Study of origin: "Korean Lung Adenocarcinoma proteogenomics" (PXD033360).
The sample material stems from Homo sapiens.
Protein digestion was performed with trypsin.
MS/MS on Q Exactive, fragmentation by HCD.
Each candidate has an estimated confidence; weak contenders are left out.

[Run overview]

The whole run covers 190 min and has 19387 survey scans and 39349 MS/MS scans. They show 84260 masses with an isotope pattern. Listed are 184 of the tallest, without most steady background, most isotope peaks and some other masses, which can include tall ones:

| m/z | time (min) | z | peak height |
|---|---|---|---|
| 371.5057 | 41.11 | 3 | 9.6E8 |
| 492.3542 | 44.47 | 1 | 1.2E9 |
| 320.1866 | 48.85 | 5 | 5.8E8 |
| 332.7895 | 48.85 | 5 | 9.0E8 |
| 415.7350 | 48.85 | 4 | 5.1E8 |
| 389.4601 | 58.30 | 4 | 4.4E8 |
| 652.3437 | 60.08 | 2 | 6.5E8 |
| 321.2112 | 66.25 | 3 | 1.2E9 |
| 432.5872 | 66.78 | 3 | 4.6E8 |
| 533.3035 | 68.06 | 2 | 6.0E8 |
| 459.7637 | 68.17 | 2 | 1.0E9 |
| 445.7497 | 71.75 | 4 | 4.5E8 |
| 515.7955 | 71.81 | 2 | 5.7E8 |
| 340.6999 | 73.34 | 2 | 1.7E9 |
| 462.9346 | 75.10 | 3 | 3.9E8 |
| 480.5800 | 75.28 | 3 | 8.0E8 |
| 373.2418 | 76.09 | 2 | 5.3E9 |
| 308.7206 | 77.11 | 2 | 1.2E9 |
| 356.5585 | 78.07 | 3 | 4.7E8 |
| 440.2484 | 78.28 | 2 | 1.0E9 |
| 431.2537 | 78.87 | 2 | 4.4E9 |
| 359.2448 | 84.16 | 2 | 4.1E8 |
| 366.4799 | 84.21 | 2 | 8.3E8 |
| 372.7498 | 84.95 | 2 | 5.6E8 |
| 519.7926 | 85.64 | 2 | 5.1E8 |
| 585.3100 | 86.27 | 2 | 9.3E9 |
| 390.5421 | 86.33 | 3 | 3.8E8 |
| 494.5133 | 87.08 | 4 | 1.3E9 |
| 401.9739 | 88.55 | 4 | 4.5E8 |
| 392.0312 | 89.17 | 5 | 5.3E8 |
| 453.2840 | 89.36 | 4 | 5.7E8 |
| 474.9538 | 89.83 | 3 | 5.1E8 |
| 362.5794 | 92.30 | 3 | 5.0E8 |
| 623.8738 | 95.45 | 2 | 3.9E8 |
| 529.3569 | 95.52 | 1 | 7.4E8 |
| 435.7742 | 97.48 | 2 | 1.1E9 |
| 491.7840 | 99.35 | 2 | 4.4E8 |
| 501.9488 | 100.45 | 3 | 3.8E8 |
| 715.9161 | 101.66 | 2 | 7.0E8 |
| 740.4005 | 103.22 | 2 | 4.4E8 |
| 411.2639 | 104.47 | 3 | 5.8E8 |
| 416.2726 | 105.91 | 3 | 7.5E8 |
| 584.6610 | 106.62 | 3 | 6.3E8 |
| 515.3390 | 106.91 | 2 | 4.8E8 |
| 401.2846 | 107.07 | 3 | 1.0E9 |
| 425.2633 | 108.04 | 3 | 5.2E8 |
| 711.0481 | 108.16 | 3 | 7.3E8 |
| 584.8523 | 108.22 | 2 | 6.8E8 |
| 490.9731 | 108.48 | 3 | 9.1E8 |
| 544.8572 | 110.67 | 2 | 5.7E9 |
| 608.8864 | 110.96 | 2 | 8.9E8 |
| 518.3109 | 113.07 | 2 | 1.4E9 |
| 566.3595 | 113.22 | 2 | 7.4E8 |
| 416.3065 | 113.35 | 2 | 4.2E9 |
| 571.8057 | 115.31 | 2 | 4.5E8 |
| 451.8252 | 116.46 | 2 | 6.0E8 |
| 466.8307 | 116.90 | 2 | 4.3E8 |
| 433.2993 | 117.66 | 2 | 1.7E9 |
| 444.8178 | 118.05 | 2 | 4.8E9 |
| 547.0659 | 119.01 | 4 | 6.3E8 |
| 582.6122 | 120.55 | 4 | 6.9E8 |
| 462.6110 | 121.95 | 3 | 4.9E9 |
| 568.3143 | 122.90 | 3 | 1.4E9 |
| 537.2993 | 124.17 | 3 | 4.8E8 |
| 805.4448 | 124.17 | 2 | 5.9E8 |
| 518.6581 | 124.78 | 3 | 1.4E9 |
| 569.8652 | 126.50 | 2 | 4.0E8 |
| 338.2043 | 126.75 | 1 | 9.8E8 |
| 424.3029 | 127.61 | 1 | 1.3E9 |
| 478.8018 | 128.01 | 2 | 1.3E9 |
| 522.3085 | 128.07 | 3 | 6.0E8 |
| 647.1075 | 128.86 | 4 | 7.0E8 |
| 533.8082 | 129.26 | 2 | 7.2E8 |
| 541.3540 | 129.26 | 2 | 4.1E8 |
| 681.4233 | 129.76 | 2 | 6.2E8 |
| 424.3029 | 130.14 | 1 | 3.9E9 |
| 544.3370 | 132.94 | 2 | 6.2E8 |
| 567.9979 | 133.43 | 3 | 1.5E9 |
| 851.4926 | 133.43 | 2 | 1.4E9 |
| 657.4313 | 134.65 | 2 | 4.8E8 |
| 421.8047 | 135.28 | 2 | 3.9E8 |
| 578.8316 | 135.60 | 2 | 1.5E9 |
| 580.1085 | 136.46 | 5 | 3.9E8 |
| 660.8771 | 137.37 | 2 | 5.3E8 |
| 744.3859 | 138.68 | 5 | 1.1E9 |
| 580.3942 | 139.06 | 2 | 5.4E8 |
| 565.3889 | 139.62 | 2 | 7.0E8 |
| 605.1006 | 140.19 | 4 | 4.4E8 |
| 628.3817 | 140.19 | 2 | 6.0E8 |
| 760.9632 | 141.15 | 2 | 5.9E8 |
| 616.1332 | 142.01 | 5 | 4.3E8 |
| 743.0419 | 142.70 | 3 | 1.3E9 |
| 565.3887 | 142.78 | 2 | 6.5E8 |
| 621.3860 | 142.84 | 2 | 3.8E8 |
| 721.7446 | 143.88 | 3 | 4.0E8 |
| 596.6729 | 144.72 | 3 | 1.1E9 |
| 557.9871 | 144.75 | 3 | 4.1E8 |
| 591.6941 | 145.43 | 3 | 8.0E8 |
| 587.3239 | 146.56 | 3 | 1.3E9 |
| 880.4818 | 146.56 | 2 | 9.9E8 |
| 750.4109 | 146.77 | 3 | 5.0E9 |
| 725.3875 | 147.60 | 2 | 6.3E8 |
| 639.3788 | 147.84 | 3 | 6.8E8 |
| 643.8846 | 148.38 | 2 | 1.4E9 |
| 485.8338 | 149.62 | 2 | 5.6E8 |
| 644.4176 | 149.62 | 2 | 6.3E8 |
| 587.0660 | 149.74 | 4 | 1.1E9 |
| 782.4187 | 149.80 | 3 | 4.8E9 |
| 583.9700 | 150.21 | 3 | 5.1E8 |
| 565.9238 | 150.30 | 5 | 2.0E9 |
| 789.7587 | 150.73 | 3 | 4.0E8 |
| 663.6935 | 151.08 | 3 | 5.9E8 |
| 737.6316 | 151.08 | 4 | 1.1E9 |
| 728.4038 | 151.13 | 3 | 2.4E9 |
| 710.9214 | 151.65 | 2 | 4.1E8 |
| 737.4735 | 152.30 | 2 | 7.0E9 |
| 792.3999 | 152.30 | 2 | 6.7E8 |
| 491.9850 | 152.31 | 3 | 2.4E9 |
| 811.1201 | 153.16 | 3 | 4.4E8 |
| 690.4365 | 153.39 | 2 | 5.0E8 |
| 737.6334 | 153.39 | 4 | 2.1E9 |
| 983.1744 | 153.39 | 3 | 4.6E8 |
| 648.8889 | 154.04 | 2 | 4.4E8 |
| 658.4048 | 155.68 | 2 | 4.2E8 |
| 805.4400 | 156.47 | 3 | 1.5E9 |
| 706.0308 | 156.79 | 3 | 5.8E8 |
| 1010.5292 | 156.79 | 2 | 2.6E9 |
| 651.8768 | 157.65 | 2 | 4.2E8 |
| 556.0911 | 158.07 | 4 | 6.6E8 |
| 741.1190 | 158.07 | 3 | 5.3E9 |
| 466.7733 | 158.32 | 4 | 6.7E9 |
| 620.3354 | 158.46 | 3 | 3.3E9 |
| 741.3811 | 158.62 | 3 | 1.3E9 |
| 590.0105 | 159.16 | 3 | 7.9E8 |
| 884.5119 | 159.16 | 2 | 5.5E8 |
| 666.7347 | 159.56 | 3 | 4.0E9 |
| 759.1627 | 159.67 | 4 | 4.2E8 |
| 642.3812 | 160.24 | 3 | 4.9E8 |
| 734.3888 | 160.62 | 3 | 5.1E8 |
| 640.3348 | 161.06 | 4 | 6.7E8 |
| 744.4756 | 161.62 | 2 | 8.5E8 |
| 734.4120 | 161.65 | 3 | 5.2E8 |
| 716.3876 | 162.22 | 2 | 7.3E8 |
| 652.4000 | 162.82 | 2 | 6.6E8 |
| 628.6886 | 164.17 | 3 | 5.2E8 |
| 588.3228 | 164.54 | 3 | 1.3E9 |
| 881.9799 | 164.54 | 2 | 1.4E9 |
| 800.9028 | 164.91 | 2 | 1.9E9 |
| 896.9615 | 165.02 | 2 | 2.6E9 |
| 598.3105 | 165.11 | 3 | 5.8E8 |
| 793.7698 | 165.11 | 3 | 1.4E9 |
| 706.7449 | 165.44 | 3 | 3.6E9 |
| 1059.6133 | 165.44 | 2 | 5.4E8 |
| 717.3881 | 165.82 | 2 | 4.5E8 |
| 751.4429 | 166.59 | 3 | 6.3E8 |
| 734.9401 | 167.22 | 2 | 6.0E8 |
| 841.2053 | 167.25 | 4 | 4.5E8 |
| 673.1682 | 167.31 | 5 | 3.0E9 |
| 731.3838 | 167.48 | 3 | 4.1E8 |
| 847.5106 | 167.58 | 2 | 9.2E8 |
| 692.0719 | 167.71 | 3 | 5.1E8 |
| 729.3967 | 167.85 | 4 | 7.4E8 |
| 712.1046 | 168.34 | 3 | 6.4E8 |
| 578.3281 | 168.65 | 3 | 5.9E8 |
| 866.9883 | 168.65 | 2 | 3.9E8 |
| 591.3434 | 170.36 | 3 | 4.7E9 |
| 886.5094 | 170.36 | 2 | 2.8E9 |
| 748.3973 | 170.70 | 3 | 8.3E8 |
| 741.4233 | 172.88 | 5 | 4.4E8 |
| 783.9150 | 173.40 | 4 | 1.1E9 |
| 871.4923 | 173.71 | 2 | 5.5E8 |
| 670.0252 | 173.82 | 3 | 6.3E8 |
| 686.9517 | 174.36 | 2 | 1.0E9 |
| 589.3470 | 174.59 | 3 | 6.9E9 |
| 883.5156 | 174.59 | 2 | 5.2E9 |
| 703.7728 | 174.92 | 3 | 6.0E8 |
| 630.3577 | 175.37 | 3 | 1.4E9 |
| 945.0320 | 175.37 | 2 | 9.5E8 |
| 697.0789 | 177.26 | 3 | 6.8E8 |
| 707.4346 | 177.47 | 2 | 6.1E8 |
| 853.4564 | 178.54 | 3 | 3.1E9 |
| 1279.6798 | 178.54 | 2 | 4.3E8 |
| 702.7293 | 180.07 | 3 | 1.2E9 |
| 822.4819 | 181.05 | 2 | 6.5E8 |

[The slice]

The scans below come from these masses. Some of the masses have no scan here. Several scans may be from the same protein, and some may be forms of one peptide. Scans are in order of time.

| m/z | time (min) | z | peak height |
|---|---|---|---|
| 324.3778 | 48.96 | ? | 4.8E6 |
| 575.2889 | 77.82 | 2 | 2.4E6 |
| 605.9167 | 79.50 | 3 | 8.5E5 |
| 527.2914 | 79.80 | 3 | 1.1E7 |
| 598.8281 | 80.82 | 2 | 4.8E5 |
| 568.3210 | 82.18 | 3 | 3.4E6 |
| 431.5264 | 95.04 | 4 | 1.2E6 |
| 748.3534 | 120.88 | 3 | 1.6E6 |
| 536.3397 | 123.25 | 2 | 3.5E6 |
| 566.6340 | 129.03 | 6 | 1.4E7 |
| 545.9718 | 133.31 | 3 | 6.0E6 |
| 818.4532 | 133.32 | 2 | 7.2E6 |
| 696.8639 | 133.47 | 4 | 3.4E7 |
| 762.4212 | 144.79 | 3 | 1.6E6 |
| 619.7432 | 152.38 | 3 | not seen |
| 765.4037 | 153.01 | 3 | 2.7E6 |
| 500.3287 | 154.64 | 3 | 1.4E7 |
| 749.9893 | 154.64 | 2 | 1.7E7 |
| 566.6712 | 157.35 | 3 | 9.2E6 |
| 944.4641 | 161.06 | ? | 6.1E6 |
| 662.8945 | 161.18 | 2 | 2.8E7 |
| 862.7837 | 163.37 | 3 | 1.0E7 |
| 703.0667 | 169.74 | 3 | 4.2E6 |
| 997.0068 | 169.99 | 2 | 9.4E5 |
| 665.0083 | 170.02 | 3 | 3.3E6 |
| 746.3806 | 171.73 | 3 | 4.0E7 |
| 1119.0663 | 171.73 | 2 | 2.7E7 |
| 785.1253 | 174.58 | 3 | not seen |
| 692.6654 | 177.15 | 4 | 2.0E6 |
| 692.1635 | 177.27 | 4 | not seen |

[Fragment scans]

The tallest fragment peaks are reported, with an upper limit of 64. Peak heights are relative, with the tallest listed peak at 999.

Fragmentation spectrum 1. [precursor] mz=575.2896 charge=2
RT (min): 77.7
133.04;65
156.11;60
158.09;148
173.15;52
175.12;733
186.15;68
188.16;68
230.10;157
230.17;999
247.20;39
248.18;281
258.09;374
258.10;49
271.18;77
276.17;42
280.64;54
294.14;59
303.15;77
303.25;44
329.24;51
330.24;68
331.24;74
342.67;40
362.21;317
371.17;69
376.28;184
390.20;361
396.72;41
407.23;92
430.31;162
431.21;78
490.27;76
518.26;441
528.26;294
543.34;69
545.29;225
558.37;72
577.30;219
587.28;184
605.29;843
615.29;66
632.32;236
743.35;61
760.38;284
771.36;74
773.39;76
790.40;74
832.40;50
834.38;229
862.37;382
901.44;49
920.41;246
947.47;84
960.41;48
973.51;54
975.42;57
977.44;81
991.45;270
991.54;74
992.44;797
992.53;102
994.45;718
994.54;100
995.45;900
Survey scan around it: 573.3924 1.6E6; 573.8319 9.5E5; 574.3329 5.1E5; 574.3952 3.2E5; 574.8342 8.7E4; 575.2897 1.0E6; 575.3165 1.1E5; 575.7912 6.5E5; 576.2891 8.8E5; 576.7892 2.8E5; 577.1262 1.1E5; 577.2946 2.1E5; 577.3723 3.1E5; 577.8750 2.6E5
Fragment ions:
133.04	imm. C(cam)
158.09	y1-NH3
175.12	y1
230.10	internal PC[+57.0215]-CO
230.17	tag ion
258.09	internal PC[+57.0215]
271.18	y2-NH3
362.21	a1
371.17	internal PC[+57.0215]L
390.20	b1
431.21	y3-NH3
490.27	a2
518.26	b2
528.26	y4-NH3
545.29	y4
577.30	a3
587.28	b3-H2O
605.29	b3
615.29	y5-NH3
632.32	y5
743.35	y6-NH3
760.38	y6
834.38	a5
862.37	b5
Assignment: [+229.1629]-C[+57.0215]QSPC[+57.0215]LR
Confidence in the match: 99%
Alternatives: n/a

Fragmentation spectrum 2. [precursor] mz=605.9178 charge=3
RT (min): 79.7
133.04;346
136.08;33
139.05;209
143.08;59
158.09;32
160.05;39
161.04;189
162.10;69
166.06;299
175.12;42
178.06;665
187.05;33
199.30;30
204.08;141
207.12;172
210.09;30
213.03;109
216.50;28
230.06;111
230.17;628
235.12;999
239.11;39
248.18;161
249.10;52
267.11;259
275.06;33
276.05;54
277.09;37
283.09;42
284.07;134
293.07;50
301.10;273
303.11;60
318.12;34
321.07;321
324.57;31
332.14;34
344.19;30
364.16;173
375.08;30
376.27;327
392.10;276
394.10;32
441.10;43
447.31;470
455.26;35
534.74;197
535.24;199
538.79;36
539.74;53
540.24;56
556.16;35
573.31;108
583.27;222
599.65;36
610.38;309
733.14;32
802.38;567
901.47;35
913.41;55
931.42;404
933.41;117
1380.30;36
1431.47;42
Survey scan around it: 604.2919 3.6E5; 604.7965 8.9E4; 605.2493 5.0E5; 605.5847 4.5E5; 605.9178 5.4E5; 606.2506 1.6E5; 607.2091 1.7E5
Fragment ions: -
Assignment: no confident match

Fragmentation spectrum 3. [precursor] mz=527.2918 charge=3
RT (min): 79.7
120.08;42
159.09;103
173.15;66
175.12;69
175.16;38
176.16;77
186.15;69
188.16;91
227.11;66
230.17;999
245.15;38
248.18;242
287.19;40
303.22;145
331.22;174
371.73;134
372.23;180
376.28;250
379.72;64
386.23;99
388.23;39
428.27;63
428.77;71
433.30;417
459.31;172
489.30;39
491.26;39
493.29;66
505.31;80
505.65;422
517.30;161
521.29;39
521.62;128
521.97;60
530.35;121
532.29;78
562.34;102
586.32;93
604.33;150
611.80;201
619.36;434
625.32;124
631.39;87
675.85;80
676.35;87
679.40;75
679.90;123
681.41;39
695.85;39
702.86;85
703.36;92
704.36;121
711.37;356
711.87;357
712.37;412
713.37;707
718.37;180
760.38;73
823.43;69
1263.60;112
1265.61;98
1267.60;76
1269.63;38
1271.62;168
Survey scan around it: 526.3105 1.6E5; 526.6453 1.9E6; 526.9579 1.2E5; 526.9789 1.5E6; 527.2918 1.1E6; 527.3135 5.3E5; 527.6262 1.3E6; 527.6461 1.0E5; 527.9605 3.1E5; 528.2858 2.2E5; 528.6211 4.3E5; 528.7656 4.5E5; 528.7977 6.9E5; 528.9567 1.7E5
Fragment ions:
159.09	imm. W
230.17	tag ion
303.22	a1
331.22	b1
376.28	y1
379.72	y5-NH3++
388.23	y5++
433.30	y2
489.30	a2
517.30	b2
521.29	p-H2O+++
521.62	p-NH3+++
532.29	y8++
562.34	y3
586.32	b3-H2O
604.33	b3
619.36	y4
625.32	y9++
718.37	b4
Assignment: [+229.1629]-TWSNSRGEGK[+229.1629]
Confidence in the match: 99%
Alternatives: n/a

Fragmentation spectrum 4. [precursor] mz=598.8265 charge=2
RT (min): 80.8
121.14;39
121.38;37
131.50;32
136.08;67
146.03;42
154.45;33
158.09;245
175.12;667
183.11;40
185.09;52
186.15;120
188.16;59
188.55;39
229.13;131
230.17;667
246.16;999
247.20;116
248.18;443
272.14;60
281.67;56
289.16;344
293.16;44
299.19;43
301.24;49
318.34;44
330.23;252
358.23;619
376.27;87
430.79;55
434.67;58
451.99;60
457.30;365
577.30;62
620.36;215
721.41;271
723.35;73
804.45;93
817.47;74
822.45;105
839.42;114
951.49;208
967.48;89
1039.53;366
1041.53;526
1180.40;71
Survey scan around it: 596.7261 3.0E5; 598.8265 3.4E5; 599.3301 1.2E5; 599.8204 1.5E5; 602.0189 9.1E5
Fragment ions:
136.08	imm. Y
158.09	y1-NH3
175.12	y1
229.13	y2-NH3
230.17	tag ion
246.16	y2
330.23	a1
358.23	b1
457.30	b2
577.30	y5
620.36	b3
721.41	b4
804.45	b5-H2O
822.45	b5
839.42	y7
951.49	b6
Assignment: [+229.1629]-QVYTTEAR
Confidence in the match: 99%
Alternatives: n/a

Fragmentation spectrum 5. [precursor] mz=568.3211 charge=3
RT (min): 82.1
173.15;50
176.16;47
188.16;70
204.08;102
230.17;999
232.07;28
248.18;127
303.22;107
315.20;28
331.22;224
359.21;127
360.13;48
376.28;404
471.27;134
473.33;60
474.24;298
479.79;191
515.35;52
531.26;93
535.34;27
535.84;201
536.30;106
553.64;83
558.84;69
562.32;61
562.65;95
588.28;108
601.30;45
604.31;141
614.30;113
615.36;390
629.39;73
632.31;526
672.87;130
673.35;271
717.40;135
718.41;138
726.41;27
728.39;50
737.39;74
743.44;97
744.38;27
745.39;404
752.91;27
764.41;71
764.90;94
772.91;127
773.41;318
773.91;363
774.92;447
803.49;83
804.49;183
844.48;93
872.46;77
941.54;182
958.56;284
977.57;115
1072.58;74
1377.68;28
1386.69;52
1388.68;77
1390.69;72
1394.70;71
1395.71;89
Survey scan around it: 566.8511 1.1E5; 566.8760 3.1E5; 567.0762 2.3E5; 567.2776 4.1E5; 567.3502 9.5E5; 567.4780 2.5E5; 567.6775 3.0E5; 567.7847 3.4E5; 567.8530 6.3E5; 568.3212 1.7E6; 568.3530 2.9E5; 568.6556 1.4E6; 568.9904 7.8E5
Fragment ions:
230.17	tag ion
315.20	y3-NH3++
331.22	a1
359.21	b1
376.28	y1
471.27	y6-NH3++
474.24	b2
479.79	y6++
515.35	y2-NH3
531.26	b3
562.32	p-H2O+++
562.65	p-NH3+++
604.31	a4
614.30	b4-H2O
615.36	y9++
629.39	y3-NH3
632.31	b4
672.87	y10++
717.40	a5
743.44	y4-NH3
745.39	b5
844.48	y5-NH3
941.54	y6-NH3
958.56	y6
Assignment: [+229.1629]-EDGTLPTNNRK[+229.1629]
Confidence in the match: 99%
Alternatives: n/a

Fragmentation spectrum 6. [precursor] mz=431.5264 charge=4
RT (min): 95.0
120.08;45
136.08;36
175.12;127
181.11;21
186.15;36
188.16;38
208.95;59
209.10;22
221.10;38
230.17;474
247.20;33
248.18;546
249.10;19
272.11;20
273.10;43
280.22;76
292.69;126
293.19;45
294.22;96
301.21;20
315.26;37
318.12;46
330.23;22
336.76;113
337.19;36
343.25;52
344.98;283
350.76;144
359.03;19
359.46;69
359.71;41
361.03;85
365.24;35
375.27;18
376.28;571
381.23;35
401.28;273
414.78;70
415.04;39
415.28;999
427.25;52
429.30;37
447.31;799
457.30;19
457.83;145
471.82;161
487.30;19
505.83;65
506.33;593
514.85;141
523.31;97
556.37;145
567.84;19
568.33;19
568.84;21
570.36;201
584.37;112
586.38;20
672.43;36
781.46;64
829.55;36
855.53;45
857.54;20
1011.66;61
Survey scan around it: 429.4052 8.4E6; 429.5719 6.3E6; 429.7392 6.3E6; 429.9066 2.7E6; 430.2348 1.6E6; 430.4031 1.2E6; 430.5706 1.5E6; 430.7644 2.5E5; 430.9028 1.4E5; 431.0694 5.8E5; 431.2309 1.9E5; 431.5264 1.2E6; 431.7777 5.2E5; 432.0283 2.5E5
Fragment ions:
181.11	internal HA-CO
209.10	internal HA
230.17	tag ion
292.69	y3++
294.22	b1++
350.76	b2++
376.28	y1
415.28	b3++
429.30	y2-H2O
447.31	y2
471.82	b4++
506.33	b5++
568.84	y8++
570.36	b6++
584.37	y3
781.46	y5
829.55	b3
1011.66	b5
Assignment: [+229.1629]-K[+229.1629]IEIS[-18.0106]QHAK[+229.1629]
Confidence in the match: 90%
Alternatives: n/a

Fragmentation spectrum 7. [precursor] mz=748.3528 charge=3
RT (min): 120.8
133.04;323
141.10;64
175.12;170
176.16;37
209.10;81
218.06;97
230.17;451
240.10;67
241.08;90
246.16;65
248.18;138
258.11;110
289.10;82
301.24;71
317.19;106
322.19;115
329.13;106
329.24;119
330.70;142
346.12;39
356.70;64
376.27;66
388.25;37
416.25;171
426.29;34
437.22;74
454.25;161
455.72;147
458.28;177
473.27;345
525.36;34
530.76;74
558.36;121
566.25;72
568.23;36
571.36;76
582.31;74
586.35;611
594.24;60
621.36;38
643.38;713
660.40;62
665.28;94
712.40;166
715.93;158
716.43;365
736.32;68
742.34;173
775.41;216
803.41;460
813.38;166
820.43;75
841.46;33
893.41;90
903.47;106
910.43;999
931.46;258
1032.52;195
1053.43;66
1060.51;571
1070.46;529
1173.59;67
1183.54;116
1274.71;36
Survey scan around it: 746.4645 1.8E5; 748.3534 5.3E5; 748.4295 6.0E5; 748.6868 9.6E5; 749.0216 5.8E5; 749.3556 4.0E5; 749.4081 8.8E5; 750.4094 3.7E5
Fragment ions:
133.04	imm. C(cam)
175.12	y1
209.10	internal HA
218.06	internal GC[+57.0215]
230.17	tag ion
240.10	internal QE-H2O
246.16	y2
258.11	internal QE
289.10	internal C[+57.0215]Q
317.19	y3
329.13	internal C[+57.0215]PA
346.12	internal GC[+57.0215]Q
388.25	a1
416.25	b1
437.22	y4-NH3
454.25	y4
455.72	y8++
473.27	b2
558.36	a3
582.31	y5
586.35	b3
594.24	internal PAC[+57.0215]QH
643.38	b4
665.28	internal PAC[+57.0215]QHA
742.34	y6
775.41	a5
803.41	b5
813.38	y7
893.41	y8-NH3
903.47	a6
910.43	y8
931.46	b6
1032.52	a7
1053.43	y9-NH3
1060.51	b7
1070.46	y9
1173.59	b8
1183.54	y10
Assignment: [+229.1629]-WGLGC[+57.0215]QEIC[+57.0215]PAC[+57.0215]QHAAR
Confidence in the match: 99%
Alternatives: n/a

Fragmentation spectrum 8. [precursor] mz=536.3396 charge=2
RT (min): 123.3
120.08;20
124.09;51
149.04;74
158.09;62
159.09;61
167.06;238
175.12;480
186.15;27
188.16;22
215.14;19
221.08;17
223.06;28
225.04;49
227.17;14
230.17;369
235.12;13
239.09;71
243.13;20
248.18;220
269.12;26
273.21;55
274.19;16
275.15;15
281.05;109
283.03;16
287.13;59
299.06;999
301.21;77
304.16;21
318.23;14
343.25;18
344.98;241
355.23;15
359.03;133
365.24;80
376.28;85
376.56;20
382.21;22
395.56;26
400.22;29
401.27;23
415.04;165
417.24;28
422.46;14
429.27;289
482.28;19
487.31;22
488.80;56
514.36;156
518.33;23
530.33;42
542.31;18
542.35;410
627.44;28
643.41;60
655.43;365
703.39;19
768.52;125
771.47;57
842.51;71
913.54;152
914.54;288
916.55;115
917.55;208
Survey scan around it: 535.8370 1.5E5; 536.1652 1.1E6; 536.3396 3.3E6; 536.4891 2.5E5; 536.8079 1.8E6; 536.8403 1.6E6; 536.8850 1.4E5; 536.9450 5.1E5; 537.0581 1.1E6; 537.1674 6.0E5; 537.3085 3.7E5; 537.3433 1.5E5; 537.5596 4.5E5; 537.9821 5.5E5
Fragment ions:
158.09	y1-NH3
175.12	y1
230.17	tag ion
273.21	a1
287.13	y2-NH3
301.21	b1
304.16	y2
355.23	internal QIL
400.22	y3-NH3
401.27	a2
417.24	y3
429.27	b2
514.36	a3
530.33	y4
542.35	b3
627.44	a4
643.41	y5
655.43	b4
768.52	b5
771.47	y6
Assignment: [+229.1629]-AQILLER
Confidence in the match: 80%
Alternatives: [+229.1629]-AQLLLER (confidence 20%)
I/L variants: identical fragment masses.

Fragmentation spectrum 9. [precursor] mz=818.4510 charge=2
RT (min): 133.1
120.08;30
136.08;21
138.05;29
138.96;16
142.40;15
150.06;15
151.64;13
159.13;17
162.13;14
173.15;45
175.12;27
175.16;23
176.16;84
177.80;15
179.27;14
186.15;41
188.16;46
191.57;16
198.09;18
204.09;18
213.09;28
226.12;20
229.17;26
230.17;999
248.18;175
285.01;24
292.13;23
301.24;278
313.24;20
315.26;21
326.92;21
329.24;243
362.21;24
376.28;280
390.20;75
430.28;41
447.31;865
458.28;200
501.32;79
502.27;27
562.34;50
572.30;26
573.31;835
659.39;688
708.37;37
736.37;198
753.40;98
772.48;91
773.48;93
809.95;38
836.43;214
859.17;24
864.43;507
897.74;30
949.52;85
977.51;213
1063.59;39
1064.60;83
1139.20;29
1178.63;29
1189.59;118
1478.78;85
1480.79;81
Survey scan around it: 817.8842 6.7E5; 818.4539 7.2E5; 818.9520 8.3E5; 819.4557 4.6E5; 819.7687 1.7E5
Fragment ions:
136.08	imm. Y
213.09	internal PD
230.17	tag ion
292.13	internal YQ
301.24	a1
329.24	b1
376.28	y1
430.28	a2
447.31	y2
458.28	b2
502.27	internal YQLP
562.34	y3
573.31	b3
659.39	y4
708.37	a4
736.37	b4
772.48	y5
809.95	p-NH3++
836.43	a5
864.43	b5
949.52	a6
977.51	b6
1063.59	y7
1178.63	y8
1189.59	b8
Assignment: [+229.1629]-VEDYQLPDAK[+229.1629]
Confidence in the match: 99%
Alternatives: n/a

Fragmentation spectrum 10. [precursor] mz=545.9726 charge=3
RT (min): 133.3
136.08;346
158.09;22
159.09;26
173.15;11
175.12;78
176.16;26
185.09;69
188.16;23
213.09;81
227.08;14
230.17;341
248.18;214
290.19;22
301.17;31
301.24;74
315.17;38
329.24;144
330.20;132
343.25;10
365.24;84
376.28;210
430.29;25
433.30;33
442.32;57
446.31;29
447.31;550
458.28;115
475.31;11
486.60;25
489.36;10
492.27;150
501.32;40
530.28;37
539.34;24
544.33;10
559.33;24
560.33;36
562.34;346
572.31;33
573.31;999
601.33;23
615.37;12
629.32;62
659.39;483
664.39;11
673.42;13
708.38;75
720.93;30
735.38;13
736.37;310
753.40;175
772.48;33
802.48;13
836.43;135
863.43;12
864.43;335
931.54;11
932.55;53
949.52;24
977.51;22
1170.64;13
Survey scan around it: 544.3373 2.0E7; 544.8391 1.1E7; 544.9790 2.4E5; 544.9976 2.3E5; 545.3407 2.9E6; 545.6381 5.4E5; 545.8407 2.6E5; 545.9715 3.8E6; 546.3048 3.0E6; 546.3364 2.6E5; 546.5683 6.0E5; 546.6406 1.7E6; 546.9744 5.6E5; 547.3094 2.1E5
Same neutral mass as scan 9, at another charge and at about the same time. Shared peaks include that scan's b4, b5, b6, y1, y2, y3, y4 and y5.
Fragment ions:
136.08	imm. Y
185.09	internal PD-CO
213.09	internal PD
230.17	tag ion
301.24	a1
329.24	b1
330.20	y4++
376.28	y1
430.29	a2
447.31	y2
458.28	b2
544.33	y3-H2O
562.34	y3
573.31	b3
659.39	y4
708.38	a4
736.37	b4
772.48	y5
836.43	a5
864.43	b5
949.52	a6
977.51	b6
Assignment: [+229.1629]-VEDYQLPDAK[+229.1629]
Confidence in the match: 99%
Alternatives: n/a

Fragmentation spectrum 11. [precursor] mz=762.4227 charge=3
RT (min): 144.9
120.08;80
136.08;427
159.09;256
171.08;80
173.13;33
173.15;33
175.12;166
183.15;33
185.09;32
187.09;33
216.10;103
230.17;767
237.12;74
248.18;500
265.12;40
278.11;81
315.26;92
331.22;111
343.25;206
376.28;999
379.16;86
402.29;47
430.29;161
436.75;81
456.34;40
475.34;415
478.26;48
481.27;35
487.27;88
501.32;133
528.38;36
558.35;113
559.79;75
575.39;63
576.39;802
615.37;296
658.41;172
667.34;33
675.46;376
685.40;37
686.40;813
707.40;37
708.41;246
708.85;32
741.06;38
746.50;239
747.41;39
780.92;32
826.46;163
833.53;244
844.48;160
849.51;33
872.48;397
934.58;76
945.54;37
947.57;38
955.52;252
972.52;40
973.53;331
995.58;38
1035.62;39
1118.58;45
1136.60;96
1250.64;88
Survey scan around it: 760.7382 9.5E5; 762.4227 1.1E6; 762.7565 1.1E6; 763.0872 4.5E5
Fragment ions:
136.08	imm. Y
159.09	imm. W
216.10	internal NT
230.17	tag ion
237.12	internal TY-CO
265.12	internal TY
278.11	internal YN
331.22	b1
376.28	y1
379.16	internal TYN
402.29	a2
430.29	b2
475.34	y2
501.32	b3
558.35	b4
576.39	y3
615.37	b5
658.41	a6
675.46	y4
686.40	b6
746.50	y5
833.53	y6
844.48	a7
872.48	b7
934.58	y7
945.54	a8
955.52	b8-H2O
973.53	b8
1035.62	y8
1118.58	b9-H2O
1136.60	b9
1250.64	b10
Assignment: [+229.1629]-TVAGGAWTYNTTSAVTVK[+229.1629]
Confidence in the match: 99%
Alternatives: n/a

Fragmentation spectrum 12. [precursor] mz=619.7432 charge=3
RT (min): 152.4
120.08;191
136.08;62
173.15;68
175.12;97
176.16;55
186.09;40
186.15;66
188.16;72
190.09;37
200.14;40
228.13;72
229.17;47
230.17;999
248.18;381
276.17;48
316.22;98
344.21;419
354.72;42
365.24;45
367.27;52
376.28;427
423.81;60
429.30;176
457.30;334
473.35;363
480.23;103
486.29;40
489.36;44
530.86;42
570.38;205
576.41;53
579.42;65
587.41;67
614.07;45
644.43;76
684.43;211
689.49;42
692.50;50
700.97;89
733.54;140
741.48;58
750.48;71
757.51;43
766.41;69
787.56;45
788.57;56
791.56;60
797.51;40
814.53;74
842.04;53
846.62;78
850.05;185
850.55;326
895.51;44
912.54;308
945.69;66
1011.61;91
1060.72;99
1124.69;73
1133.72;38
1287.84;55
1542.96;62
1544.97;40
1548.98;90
Fragment ions:
200.14	internal LN-CO
228.13	internal LN
230.17	tag ion
316.22	a1
344.21	b1
367.27	y2++
376.28	y1
423.81	y3++
429.30	a2
457.30	b2
473.35	y4++
530.86	y5++
570.38	b3
587.41	y6++
614.07	p-NH3+++
644.43	y7++
684.43	b4
700.97	y8++
733.54	y2
741.48	b9++
757.51	y9++
797.51	b5
846.62	y3
895.51	b6-NH3
912.54	b6
945.69	y4
1011.61	b7
1060.72	y5
1124.69	b8
1287.84	y7
Assignment: [+229.1629]-NLLNLDVIK[+229.1629]K[+229.1629]
Confidence in the match: 99%
Alternatives: n/a

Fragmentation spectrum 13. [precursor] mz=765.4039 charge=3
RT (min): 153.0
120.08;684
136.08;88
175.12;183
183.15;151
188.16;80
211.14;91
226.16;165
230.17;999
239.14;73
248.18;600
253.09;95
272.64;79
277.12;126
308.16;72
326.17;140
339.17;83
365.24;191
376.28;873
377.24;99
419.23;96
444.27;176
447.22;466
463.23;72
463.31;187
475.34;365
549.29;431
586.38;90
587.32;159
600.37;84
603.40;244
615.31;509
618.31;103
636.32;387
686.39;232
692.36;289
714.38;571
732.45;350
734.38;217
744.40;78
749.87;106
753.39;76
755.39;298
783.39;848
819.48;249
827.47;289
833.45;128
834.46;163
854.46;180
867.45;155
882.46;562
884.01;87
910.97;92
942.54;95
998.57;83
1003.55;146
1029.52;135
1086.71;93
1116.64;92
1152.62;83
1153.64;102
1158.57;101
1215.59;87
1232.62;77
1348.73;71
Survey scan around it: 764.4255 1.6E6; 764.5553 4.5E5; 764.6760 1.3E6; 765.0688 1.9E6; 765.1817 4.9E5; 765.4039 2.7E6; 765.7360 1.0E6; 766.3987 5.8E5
Fragment ions:
120.08	imm. F
230.17	tag ion
376.28	y1
377.24	b1
475.34	y2
549.29	b3
586.38	y3-NH3
603.40	y3
618.31	b4-H2O
636.32	b4
732.45	y4
755.39	a5
783.39	b5
819.48	y5
854.46	a6
882.46	b6
1029.52	b7
1158.57	b8
1215.59	b9
1348.73	y10-CH4SO
Assignment: [+229.1629]-FGDSFVFEGM[+15.9949]LSEQVK[+229.1629]
Confidence in the match: 90%
Alternatives: n/a

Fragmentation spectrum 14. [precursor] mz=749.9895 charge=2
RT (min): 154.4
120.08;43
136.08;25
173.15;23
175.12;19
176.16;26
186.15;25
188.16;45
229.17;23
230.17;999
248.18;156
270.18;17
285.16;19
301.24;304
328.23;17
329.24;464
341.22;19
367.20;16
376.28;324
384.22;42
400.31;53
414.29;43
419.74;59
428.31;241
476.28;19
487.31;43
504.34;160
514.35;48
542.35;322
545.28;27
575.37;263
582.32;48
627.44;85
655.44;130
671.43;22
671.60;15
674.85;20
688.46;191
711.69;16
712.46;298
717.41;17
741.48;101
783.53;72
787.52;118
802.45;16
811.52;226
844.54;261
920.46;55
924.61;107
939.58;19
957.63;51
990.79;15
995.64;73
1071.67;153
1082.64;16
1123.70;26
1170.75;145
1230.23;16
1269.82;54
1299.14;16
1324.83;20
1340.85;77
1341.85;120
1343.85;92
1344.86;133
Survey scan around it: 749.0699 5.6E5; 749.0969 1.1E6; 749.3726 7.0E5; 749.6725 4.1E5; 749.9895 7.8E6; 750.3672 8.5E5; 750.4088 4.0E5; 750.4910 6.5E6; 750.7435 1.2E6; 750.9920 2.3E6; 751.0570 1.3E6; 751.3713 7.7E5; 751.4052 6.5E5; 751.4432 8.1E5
Fragment ions:
230.17	tag ion
270.18	internal LGV
285.16	internal NLG
301.24	a1
329.24	b1
341.22	internal GVLA
376.28	y1
384.22	internal VNLG
400.31	a2
428.31	b2
487.31	y2-NH3
504.34	y2
514.35	a3
542.35	b3
575.37	y3
627.44	a4
655.44	b4
671.43	y4-NH3
688.46	y4
712.46	b5
741.48	p-NH3++
783.53	a6
787.52	y5
811.52	b6
844.54	y6
924.61	b7
957.63	y7
995.64	b8
1071.67	y8
1123.70	b9
1170.75	y9
Assignment: [+229.1629]-VVNLGVLAQK[+229.1629]
Confidence in the match: 99%
Alternatives: n/a

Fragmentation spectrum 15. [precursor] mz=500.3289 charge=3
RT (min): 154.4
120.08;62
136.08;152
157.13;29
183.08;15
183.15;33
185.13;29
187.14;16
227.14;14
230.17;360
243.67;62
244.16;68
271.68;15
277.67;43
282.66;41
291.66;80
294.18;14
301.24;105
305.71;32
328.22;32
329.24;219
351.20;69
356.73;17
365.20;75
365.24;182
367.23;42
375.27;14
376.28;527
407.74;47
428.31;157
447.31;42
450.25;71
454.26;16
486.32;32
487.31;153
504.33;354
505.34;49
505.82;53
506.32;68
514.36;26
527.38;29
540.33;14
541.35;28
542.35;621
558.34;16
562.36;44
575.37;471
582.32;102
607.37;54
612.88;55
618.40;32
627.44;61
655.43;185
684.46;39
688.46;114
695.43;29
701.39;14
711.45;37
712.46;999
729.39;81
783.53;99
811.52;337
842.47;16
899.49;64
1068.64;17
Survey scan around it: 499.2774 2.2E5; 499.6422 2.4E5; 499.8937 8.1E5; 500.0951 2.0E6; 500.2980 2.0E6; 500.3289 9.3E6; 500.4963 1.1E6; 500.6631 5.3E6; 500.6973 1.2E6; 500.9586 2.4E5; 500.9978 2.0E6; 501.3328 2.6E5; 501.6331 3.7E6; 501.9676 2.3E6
Same neutral mass as scan 14, at another charge and at about the same time. Shared peaks include scan 14's b3, b4, b5, b6, y1, y2, y3 and y4.
Fragment ions:
157.13	internal LA-CO
185.13	internal LA
230.17	tag ion
244.16	y2-NH3++
301.24	a1
329.24	b1
376.28	y1
428.31	b2
486.32	y2-H2O
487.31	y2-NH3
504.33	y2
514.36	a3
542.35	b3
558.34	y3-NH3
575.37	y3
627.44	a4
655.43	b4
684.46	a5
688.46	y4
695.43	b5-NH3
712.46	b5
783.53	a6
811.52	b6
Assignment: [+229.1629]-VVNLGVLAQK[+229.1629]
Confidence in the match: 99%
Alternatives: n/a

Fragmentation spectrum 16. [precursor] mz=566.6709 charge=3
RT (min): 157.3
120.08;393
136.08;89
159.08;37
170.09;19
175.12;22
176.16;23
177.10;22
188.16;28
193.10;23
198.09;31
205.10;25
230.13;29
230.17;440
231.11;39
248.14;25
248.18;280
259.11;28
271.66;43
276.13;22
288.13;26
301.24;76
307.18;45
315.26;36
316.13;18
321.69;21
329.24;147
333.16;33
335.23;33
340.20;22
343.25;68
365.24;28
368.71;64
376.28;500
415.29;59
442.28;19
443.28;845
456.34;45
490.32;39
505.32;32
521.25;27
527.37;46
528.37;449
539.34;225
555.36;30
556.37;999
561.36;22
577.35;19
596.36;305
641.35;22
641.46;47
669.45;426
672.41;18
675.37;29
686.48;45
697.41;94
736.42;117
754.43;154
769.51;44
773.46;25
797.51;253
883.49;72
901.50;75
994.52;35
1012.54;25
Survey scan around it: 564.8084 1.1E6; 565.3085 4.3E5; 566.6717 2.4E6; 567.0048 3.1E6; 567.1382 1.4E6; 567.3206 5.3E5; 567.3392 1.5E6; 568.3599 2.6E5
Fragment ions:
120.08	imm. F
136.08	imm. Y
159.08	internal GT
177.10	internal FG-CO
205.10	internal FG
230.17	tag ion
248.14	internal QF-CO
276.13	internal QF
301.24	a1
329.24	b1
333.16	internal QFG
340.20	y4-H2O++
368.71	y5-H2O++
376.28	y1
415.29	a2
443.28	b2
528.37	a3
539.34	y2
556.37	b3
596.36	y3
641.46	a4
669.45	b4
697.41	y4
736.42	y5-H2O
754.43	y5
769.51	a5
797.51	b5
883.49	y6-H2O
901.50	y6
1012.54	y7-NH3
Assignment: [+229.1629]-VNIIQFGTGYK[+229.1629]
Confidence in the match: 99%
Alternatives: n/a

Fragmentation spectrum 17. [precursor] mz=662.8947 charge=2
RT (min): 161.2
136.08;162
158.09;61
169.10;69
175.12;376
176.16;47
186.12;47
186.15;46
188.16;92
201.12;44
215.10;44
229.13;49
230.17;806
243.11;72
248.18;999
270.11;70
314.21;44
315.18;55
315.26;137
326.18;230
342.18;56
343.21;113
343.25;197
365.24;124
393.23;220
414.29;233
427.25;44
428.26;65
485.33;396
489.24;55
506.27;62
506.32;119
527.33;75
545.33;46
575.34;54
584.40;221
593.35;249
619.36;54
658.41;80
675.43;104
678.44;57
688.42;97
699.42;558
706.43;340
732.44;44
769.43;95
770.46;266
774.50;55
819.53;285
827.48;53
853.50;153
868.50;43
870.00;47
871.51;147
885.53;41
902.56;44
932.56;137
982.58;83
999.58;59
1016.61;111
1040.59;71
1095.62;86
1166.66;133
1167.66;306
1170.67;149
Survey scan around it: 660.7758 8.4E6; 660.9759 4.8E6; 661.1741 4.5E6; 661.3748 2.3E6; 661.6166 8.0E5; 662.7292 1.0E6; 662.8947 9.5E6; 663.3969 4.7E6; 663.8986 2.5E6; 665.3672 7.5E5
Fragment ions:
136.08	imm. Y
158.09	y1-NH3
175.12	y1
229.13	y2-NH3
230.17	tag ion
314.21	internal LSL
326.18	y3-NH3
343.21	y3
365.24	a1
393.23	b1
489.24	y4-NH3
506.27	y4
506.32	b2
575.34	b3-H2O
593.35	b3
619.36	y5
678.44	a4
688.42	b4-H2O
706.43	b4
732.44	y6
819.53	b5
932.56	y8
982.58	b6
Assignment: [+229.1629]-YLSLLYPAR
Confidence in the match: 99%
Alternatives: n/a

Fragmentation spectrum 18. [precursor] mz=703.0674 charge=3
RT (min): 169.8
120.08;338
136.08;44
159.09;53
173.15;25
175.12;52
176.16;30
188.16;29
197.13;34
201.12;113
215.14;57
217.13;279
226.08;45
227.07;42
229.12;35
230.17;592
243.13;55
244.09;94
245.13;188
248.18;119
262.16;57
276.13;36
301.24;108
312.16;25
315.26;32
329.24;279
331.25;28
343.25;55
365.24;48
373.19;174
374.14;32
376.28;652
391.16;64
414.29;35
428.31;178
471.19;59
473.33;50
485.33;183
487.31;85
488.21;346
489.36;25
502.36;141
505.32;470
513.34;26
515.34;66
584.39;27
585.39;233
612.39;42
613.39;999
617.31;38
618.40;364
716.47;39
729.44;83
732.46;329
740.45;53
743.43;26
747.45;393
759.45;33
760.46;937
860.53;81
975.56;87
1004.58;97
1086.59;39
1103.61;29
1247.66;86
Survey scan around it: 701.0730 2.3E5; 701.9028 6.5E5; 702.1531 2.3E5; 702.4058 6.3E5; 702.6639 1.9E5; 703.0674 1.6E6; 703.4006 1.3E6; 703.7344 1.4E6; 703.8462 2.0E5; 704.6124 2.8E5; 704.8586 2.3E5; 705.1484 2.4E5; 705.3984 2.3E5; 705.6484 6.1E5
Fragment ions:
120.08	imm. F
201.12	internal DI-CO
215.14	internal IE-CO
217.13	internal FP-CO
229.12	internal DI
230.17	tag ion
243.13	internal IE
244.09	internal QD
245.13	internal FP
276.13	internal QF
301.24	a1
329.24	b1
373.19	internal QFP
376.28	y1
391.16	internal FQD
428.31	b2
485.33	b3
487.31	y2-H2O
488.21	internal PFQD
505.32	y2
585.39	a4
613.39	b4
618.40	y3
729.44	y4-H2O
732.46	a5
743.43	b5-NH3
747.45	y4
760.46	b5
860.53	y5
975.56	y6
1004.58	b7
1086.59	y7-NH3
1103.61	y7
1247.66	b9
Assignment: [+229.1629]-VVGQFPFQDIELEK[+229.1629]
Confidence in the match: 99%
Alternatives: n/a

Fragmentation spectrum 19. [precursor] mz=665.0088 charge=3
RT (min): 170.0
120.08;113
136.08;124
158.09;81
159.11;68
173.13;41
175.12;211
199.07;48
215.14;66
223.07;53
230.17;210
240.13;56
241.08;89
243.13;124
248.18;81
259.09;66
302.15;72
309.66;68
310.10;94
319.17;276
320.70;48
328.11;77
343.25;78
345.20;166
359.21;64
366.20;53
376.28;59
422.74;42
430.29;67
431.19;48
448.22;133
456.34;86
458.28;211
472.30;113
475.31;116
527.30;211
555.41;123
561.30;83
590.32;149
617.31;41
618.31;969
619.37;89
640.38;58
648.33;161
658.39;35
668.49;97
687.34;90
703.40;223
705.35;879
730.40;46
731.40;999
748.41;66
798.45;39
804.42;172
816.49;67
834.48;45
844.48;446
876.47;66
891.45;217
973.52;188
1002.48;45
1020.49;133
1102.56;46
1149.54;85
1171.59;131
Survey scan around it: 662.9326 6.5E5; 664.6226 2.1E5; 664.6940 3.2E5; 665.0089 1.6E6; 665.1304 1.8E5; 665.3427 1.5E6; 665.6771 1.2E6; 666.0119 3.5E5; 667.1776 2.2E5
Fragment ions:
158.09	y1-NH3
175.12	y1
215.14	internal LE-CO
230.17	tag ion
241.08	internal EE-H2O
243.13	internal LE
259.09	internal EE
302.15	y3-NH3
319.17	y3
345.20	b1
430.29	a2
431.19	y4-NH3
448.22	y4
458.28	b2
561.30	y5
590.32	a3
618.31	b3
648.33	y6
687.34	y7-H2O
703.40	a4
705.35	y7
731.40	b4
804.42	y8
816.49	a5
844.48	b5
891.45	y9
973.52	b6
1002.48	y10-H2O
1020.49	y10
1102.56	b7
1149.54	y11
1171.59	b8-H2O
Assignment: [+229.1629]-DLC[+57.0215]LLEESVGSLEGSR
Confidence in the match: 99%
Alternatives: n/a

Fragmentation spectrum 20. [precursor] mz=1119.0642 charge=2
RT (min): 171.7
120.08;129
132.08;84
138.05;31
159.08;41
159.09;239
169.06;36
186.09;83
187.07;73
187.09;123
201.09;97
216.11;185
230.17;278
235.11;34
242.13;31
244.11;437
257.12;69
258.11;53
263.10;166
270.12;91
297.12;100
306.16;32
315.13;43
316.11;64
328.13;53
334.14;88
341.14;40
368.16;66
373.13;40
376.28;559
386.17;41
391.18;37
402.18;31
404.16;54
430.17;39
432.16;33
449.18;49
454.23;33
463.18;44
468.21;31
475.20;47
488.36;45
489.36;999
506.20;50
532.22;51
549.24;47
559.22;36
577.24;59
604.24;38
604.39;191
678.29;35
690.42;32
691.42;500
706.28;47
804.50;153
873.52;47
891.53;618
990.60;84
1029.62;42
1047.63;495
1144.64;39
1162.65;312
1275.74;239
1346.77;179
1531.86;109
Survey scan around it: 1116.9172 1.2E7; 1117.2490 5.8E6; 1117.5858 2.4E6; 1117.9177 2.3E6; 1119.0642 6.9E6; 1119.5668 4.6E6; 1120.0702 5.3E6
Fragment ions:
120.08	imm. F
159.08	internal DA-CO
159.09	imm. W
186.09	internal GQ
187.07	internal DA
201.09	internal AE
216.11	a2
230.17	tag ion
235.11	internal FD-CO
244.11	b2
257.12	internal GQA
258.11	internal AEG
263.10	internal FD
297.12	internal EGQ-H2O
315.13	internal EGQ
316.11	internal DAE
334.14	internal FDA
376.28	y1
386.17	internal AEGQ
391.18	b3
449.18	internal WFD
463.18	internal FDAE
489.36	y2
506.20	b4
549.24	a5
577.24	b5
604.39	y3
678.29	a6
691.42	y4
706.28	b6
804.50	y5
873.52	y6-H2O
891.53	y6
990.60	y7
1029.62	y8-H2O
1047.63	y8
1144.64	y9-H2O
1162.65	y9
1275.74	y10
1346.77	y11
1531.86	y13
Assignment: GWFDAEGQALDGVSISDLK[+229.1629]
Confidence in the match: 99%
Alternatives: n/a

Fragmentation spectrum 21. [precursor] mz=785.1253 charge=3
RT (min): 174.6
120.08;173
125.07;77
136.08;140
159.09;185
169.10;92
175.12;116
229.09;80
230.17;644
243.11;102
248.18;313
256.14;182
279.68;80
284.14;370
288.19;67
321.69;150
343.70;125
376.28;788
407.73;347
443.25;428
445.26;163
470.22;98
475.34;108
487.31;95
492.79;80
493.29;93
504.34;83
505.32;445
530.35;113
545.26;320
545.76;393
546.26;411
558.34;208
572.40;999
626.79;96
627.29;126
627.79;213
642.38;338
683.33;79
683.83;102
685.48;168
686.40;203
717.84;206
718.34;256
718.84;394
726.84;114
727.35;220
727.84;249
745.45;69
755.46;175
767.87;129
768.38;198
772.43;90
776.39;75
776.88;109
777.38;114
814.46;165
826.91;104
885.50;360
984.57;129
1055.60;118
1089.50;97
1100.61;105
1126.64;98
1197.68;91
Fragment ions:
159.09	imm. W
230.17	tag ion
376.28	y1
445.26	b2
470.22	internal PWW
475.34	y2
530.35	a3
558.34	b3
572.40	y3
685.48	y4
686.40	b4
814.46	b5
885.50	b6
984.57	b7
1055.60	b8
1126.64	b9
1197.68	b10
Assignment: [+229.1629]-TNIQQAVAAAPWWLPVK[+229.1629] picked at isotope +2
Confidence in the match: 99%
Alternatives: n/a

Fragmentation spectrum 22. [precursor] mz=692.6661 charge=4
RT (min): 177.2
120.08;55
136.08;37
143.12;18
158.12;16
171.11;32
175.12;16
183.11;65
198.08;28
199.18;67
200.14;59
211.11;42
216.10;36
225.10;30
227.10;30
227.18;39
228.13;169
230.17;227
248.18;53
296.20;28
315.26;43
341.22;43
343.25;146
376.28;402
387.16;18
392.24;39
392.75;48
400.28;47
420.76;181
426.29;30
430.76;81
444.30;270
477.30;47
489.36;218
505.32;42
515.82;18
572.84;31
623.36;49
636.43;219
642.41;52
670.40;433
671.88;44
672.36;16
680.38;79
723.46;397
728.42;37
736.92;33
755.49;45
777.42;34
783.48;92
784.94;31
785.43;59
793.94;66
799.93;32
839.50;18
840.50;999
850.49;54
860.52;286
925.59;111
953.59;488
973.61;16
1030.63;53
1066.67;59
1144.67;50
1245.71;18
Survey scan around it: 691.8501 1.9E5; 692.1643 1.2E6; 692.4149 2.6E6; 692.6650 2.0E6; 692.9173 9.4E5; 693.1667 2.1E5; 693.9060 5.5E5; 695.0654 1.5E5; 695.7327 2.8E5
Fragment ions:
120.08	imm. F
143.12	internal LG-CO
171.11	internal LG
199.18	internal LI-CO
200.14	internal LN-CO
216.10	internal NT
225.10	internal HS
227.10	internal PE
227.18	internal LI
228.13	internal LN
230.17	tag ion
315.26	a1
341.22	internal ILN
343.25	b1
376.28	y1
387.16	internal NTNG
426.29	b2-H2O
430.76	y5++
444.30	b2
489.36	y2
515.82	y7++
572.84	y8++
623.36	y9++
636.43	y3
670.40	b4
671.88	y10-NH3++
680.38	y10++
723.46	y4
728.42	y11-NH3++
736.92	y11++
755.49	a5
783.48	b5
784.94	y12-H2O++
785.43	y12-NH3++
793.94	y12++
840.50	b6
850.49	y13++
860.52	y5
925.59	a7
953.59	b7
1030.63	y7
1066.67	b8
1144.67	y8
1245.71	y9
Assignment: [+229.1629]-LTPELGLILNLNTNGLHSFLK[+229.1629] picked at isotope +2
Confidence in the match: 99%
Alternatives: n/a

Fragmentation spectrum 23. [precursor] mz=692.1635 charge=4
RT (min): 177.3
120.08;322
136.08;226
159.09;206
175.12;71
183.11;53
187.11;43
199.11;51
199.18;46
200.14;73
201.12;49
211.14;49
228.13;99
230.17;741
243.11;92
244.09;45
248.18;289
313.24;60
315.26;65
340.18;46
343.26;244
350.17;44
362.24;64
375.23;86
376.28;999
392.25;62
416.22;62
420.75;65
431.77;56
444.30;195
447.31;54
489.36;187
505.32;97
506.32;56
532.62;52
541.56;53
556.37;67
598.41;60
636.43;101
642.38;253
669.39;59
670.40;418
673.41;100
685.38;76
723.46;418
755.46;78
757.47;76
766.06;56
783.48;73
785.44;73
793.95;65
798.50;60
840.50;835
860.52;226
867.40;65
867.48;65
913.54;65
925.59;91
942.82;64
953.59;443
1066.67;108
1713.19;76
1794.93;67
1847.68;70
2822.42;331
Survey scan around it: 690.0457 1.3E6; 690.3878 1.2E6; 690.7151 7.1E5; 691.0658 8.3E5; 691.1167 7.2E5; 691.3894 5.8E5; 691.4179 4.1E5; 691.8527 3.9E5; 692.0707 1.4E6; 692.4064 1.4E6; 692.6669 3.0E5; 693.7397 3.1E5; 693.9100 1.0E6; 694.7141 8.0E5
Fragment ions:
120.08	imm. F
199.11	internal TP
200.14	internal LN-CO
228.13	internal LN
230.17	tag ion
315.26	a1
343.26	b1
376.28	y1
444.30	b2
489.36	y2
636.43	y3
670.40	b4
723.46	y4
783.48	b5
785.44	y12-NH3++
793.95	y12++
840.50	b6
860.52	y5
925.59	a7
953.59	b7
1066.67	b8
Assignment: [+229.1629]-LTPELGLILNLNTNGLHSFLK[+229.1629]
Confidence in the match: 99%
Alternatives: n/a

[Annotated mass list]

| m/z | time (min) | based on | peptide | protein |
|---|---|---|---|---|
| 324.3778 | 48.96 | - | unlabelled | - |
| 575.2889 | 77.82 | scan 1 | [+229.1629]-C[+57.0215]QSPC[+57.0215]LR | MEGF6 |
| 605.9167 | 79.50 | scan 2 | unlabelled | - |
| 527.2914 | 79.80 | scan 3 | [+229.1629]-TWSNSRGEGK[+229.1629] | RPA1 |
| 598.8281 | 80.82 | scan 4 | [+229.1629]-QVYTTEAR | MEGF6 |
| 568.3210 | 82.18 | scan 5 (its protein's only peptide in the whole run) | [+229.1629]-EDGTLPTNNRK[+229.1629] | TEX10 (rests on one peptide) |
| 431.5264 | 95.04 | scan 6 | [+229.1629]-K[+229.1629]IEIS[-18.0106]QHAK[+229.1629] | RPL37A |
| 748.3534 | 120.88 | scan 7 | [+229.1629]-WGLGC[+57.0215]QEIC[+57.0215]PAC[+57.0215]QHAAR | MEGF6 |
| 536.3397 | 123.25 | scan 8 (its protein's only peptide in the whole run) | [+229.1629]-AQILLER (I or L uncertain) | THNSL1 (or a close relative) (rests on one peptide) |
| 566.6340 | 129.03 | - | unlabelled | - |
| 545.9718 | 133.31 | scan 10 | [+229.1629]-VEDYQLPDAK[+229.1629] | PARP4 |
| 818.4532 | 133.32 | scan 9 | [+229.1629]-VEDYQLPDAK[+229.1629] | PARP4 |
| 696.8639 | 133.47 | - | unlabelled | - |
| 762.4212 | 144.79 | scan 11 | [+229.1629]-TVAGGAWTYNTTSAVTVK[+229.1629] | RPL37A |
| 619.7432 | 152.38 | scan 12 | [+229.1629]-NLLNLDVIK[+229.1629]K[+229.1629] | WDR36 |
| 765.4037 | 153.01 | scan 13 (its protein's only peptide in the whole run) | [+229.1629]-FGDSFVFEGM[+15.9949]LSEQVK[+229.1629] | SUMF1 (rests on one peptide) |
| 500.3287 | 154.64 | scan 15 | [+229.1629]-VVNLGVLAQK[+229.1629] | WDR36 |
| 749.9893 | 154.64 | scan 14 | [+229.1629]-VVNLGVLAQK[+229.1629] | WDR36 |
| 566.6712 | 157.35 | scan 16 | [+229.1629]-VNIIQFGTGYK[+229.1629] | PARP4 |
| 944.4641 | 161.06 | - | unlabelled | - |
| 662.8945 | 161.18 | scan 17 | [+229.1629]-YLSLLYPAR | PARP4 |
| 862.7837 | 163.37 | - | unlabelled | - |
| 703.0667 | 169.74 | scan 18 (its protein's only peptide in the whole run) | [+229.1629]-VVGQFPFQDIELEK[+229.1629] | EXOC6B (rests on one peptide) |
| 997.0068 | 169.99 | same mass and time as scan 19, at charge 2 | [+229.1629]-DLC[+57.0215]LLEESVGSLEGSR | PARP4 |
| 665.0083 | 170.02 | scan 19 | [+229.1629]-DLC[+57.0215]LLEESVGSLEGSR | PARP4 |
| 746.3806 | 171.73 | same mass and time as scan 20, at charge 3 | GWFDAEGQALDGVSISDLK[+229.1629] | RPA1 |
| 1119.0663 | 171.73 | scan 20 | GWFDAEGQALDGVSISDLK[+229.1629] | RPA1 |
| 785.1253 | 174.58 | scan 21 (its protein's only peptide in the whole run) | [+229.1629]-TNIQQAVAAAPWWLPVK[+229.1629] picked at isotope +2 | SUMF1 (rests on one peptide) |
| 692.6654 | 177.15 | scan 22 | [+229.1629]-LTPELGLILNLNTNGLHSFLK[+229.1629] picked at isotope +2 | PARP4 |
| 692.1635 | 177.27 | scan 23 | [+229.1629]-LTPELGLILNLNTNGLHSFLK[+229.1629] | PARP4 |

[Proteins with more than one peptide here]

- Scans 1, 4 and 7: 3 peptides of Multiple epidermal growth factor-like domains protein 6 (MEGF6, O75095). These scans cover residues 98-105, 778-794 and 1115-1121 of its 1541 residues.
- Scans 3 and 20: 2 peptides of Replication protein A 70 kDa DNA-binding subunit (RPA1, P27694). These scans cover residues 211-220 and 413-431 of its 616 residues.
- Scans 6 and 11: 2 peptides of Large ribosomal subunit protein eL43 (RPL37A, P61513). These scans cover residues 28-36 and 63-80 of its 92 residues.
- Scans 9, 10, 16, 17, 19, 22 and 23: 5 peptides of Protein mono-ADP-ribosyltransferase PARP4 (PARP4, Q9UKK3). These scans cover residues 595-604, 912-922, 959-967, 1497-1512 and 1588-1608 of its 1724 residues.
- Scans 12, 14 and 15: 2 peptides of WD repeat-containing protein 36 (WDR36, Q8NI36). These scans cover residues 708-717 and 759-768 of its 895 residues.
- Scans 13 and 21: 2 peptides of Formylglycine-generating enzyme (SUMF1, Q8NBK3). These scans cover residues 152-184 of its 374 residues.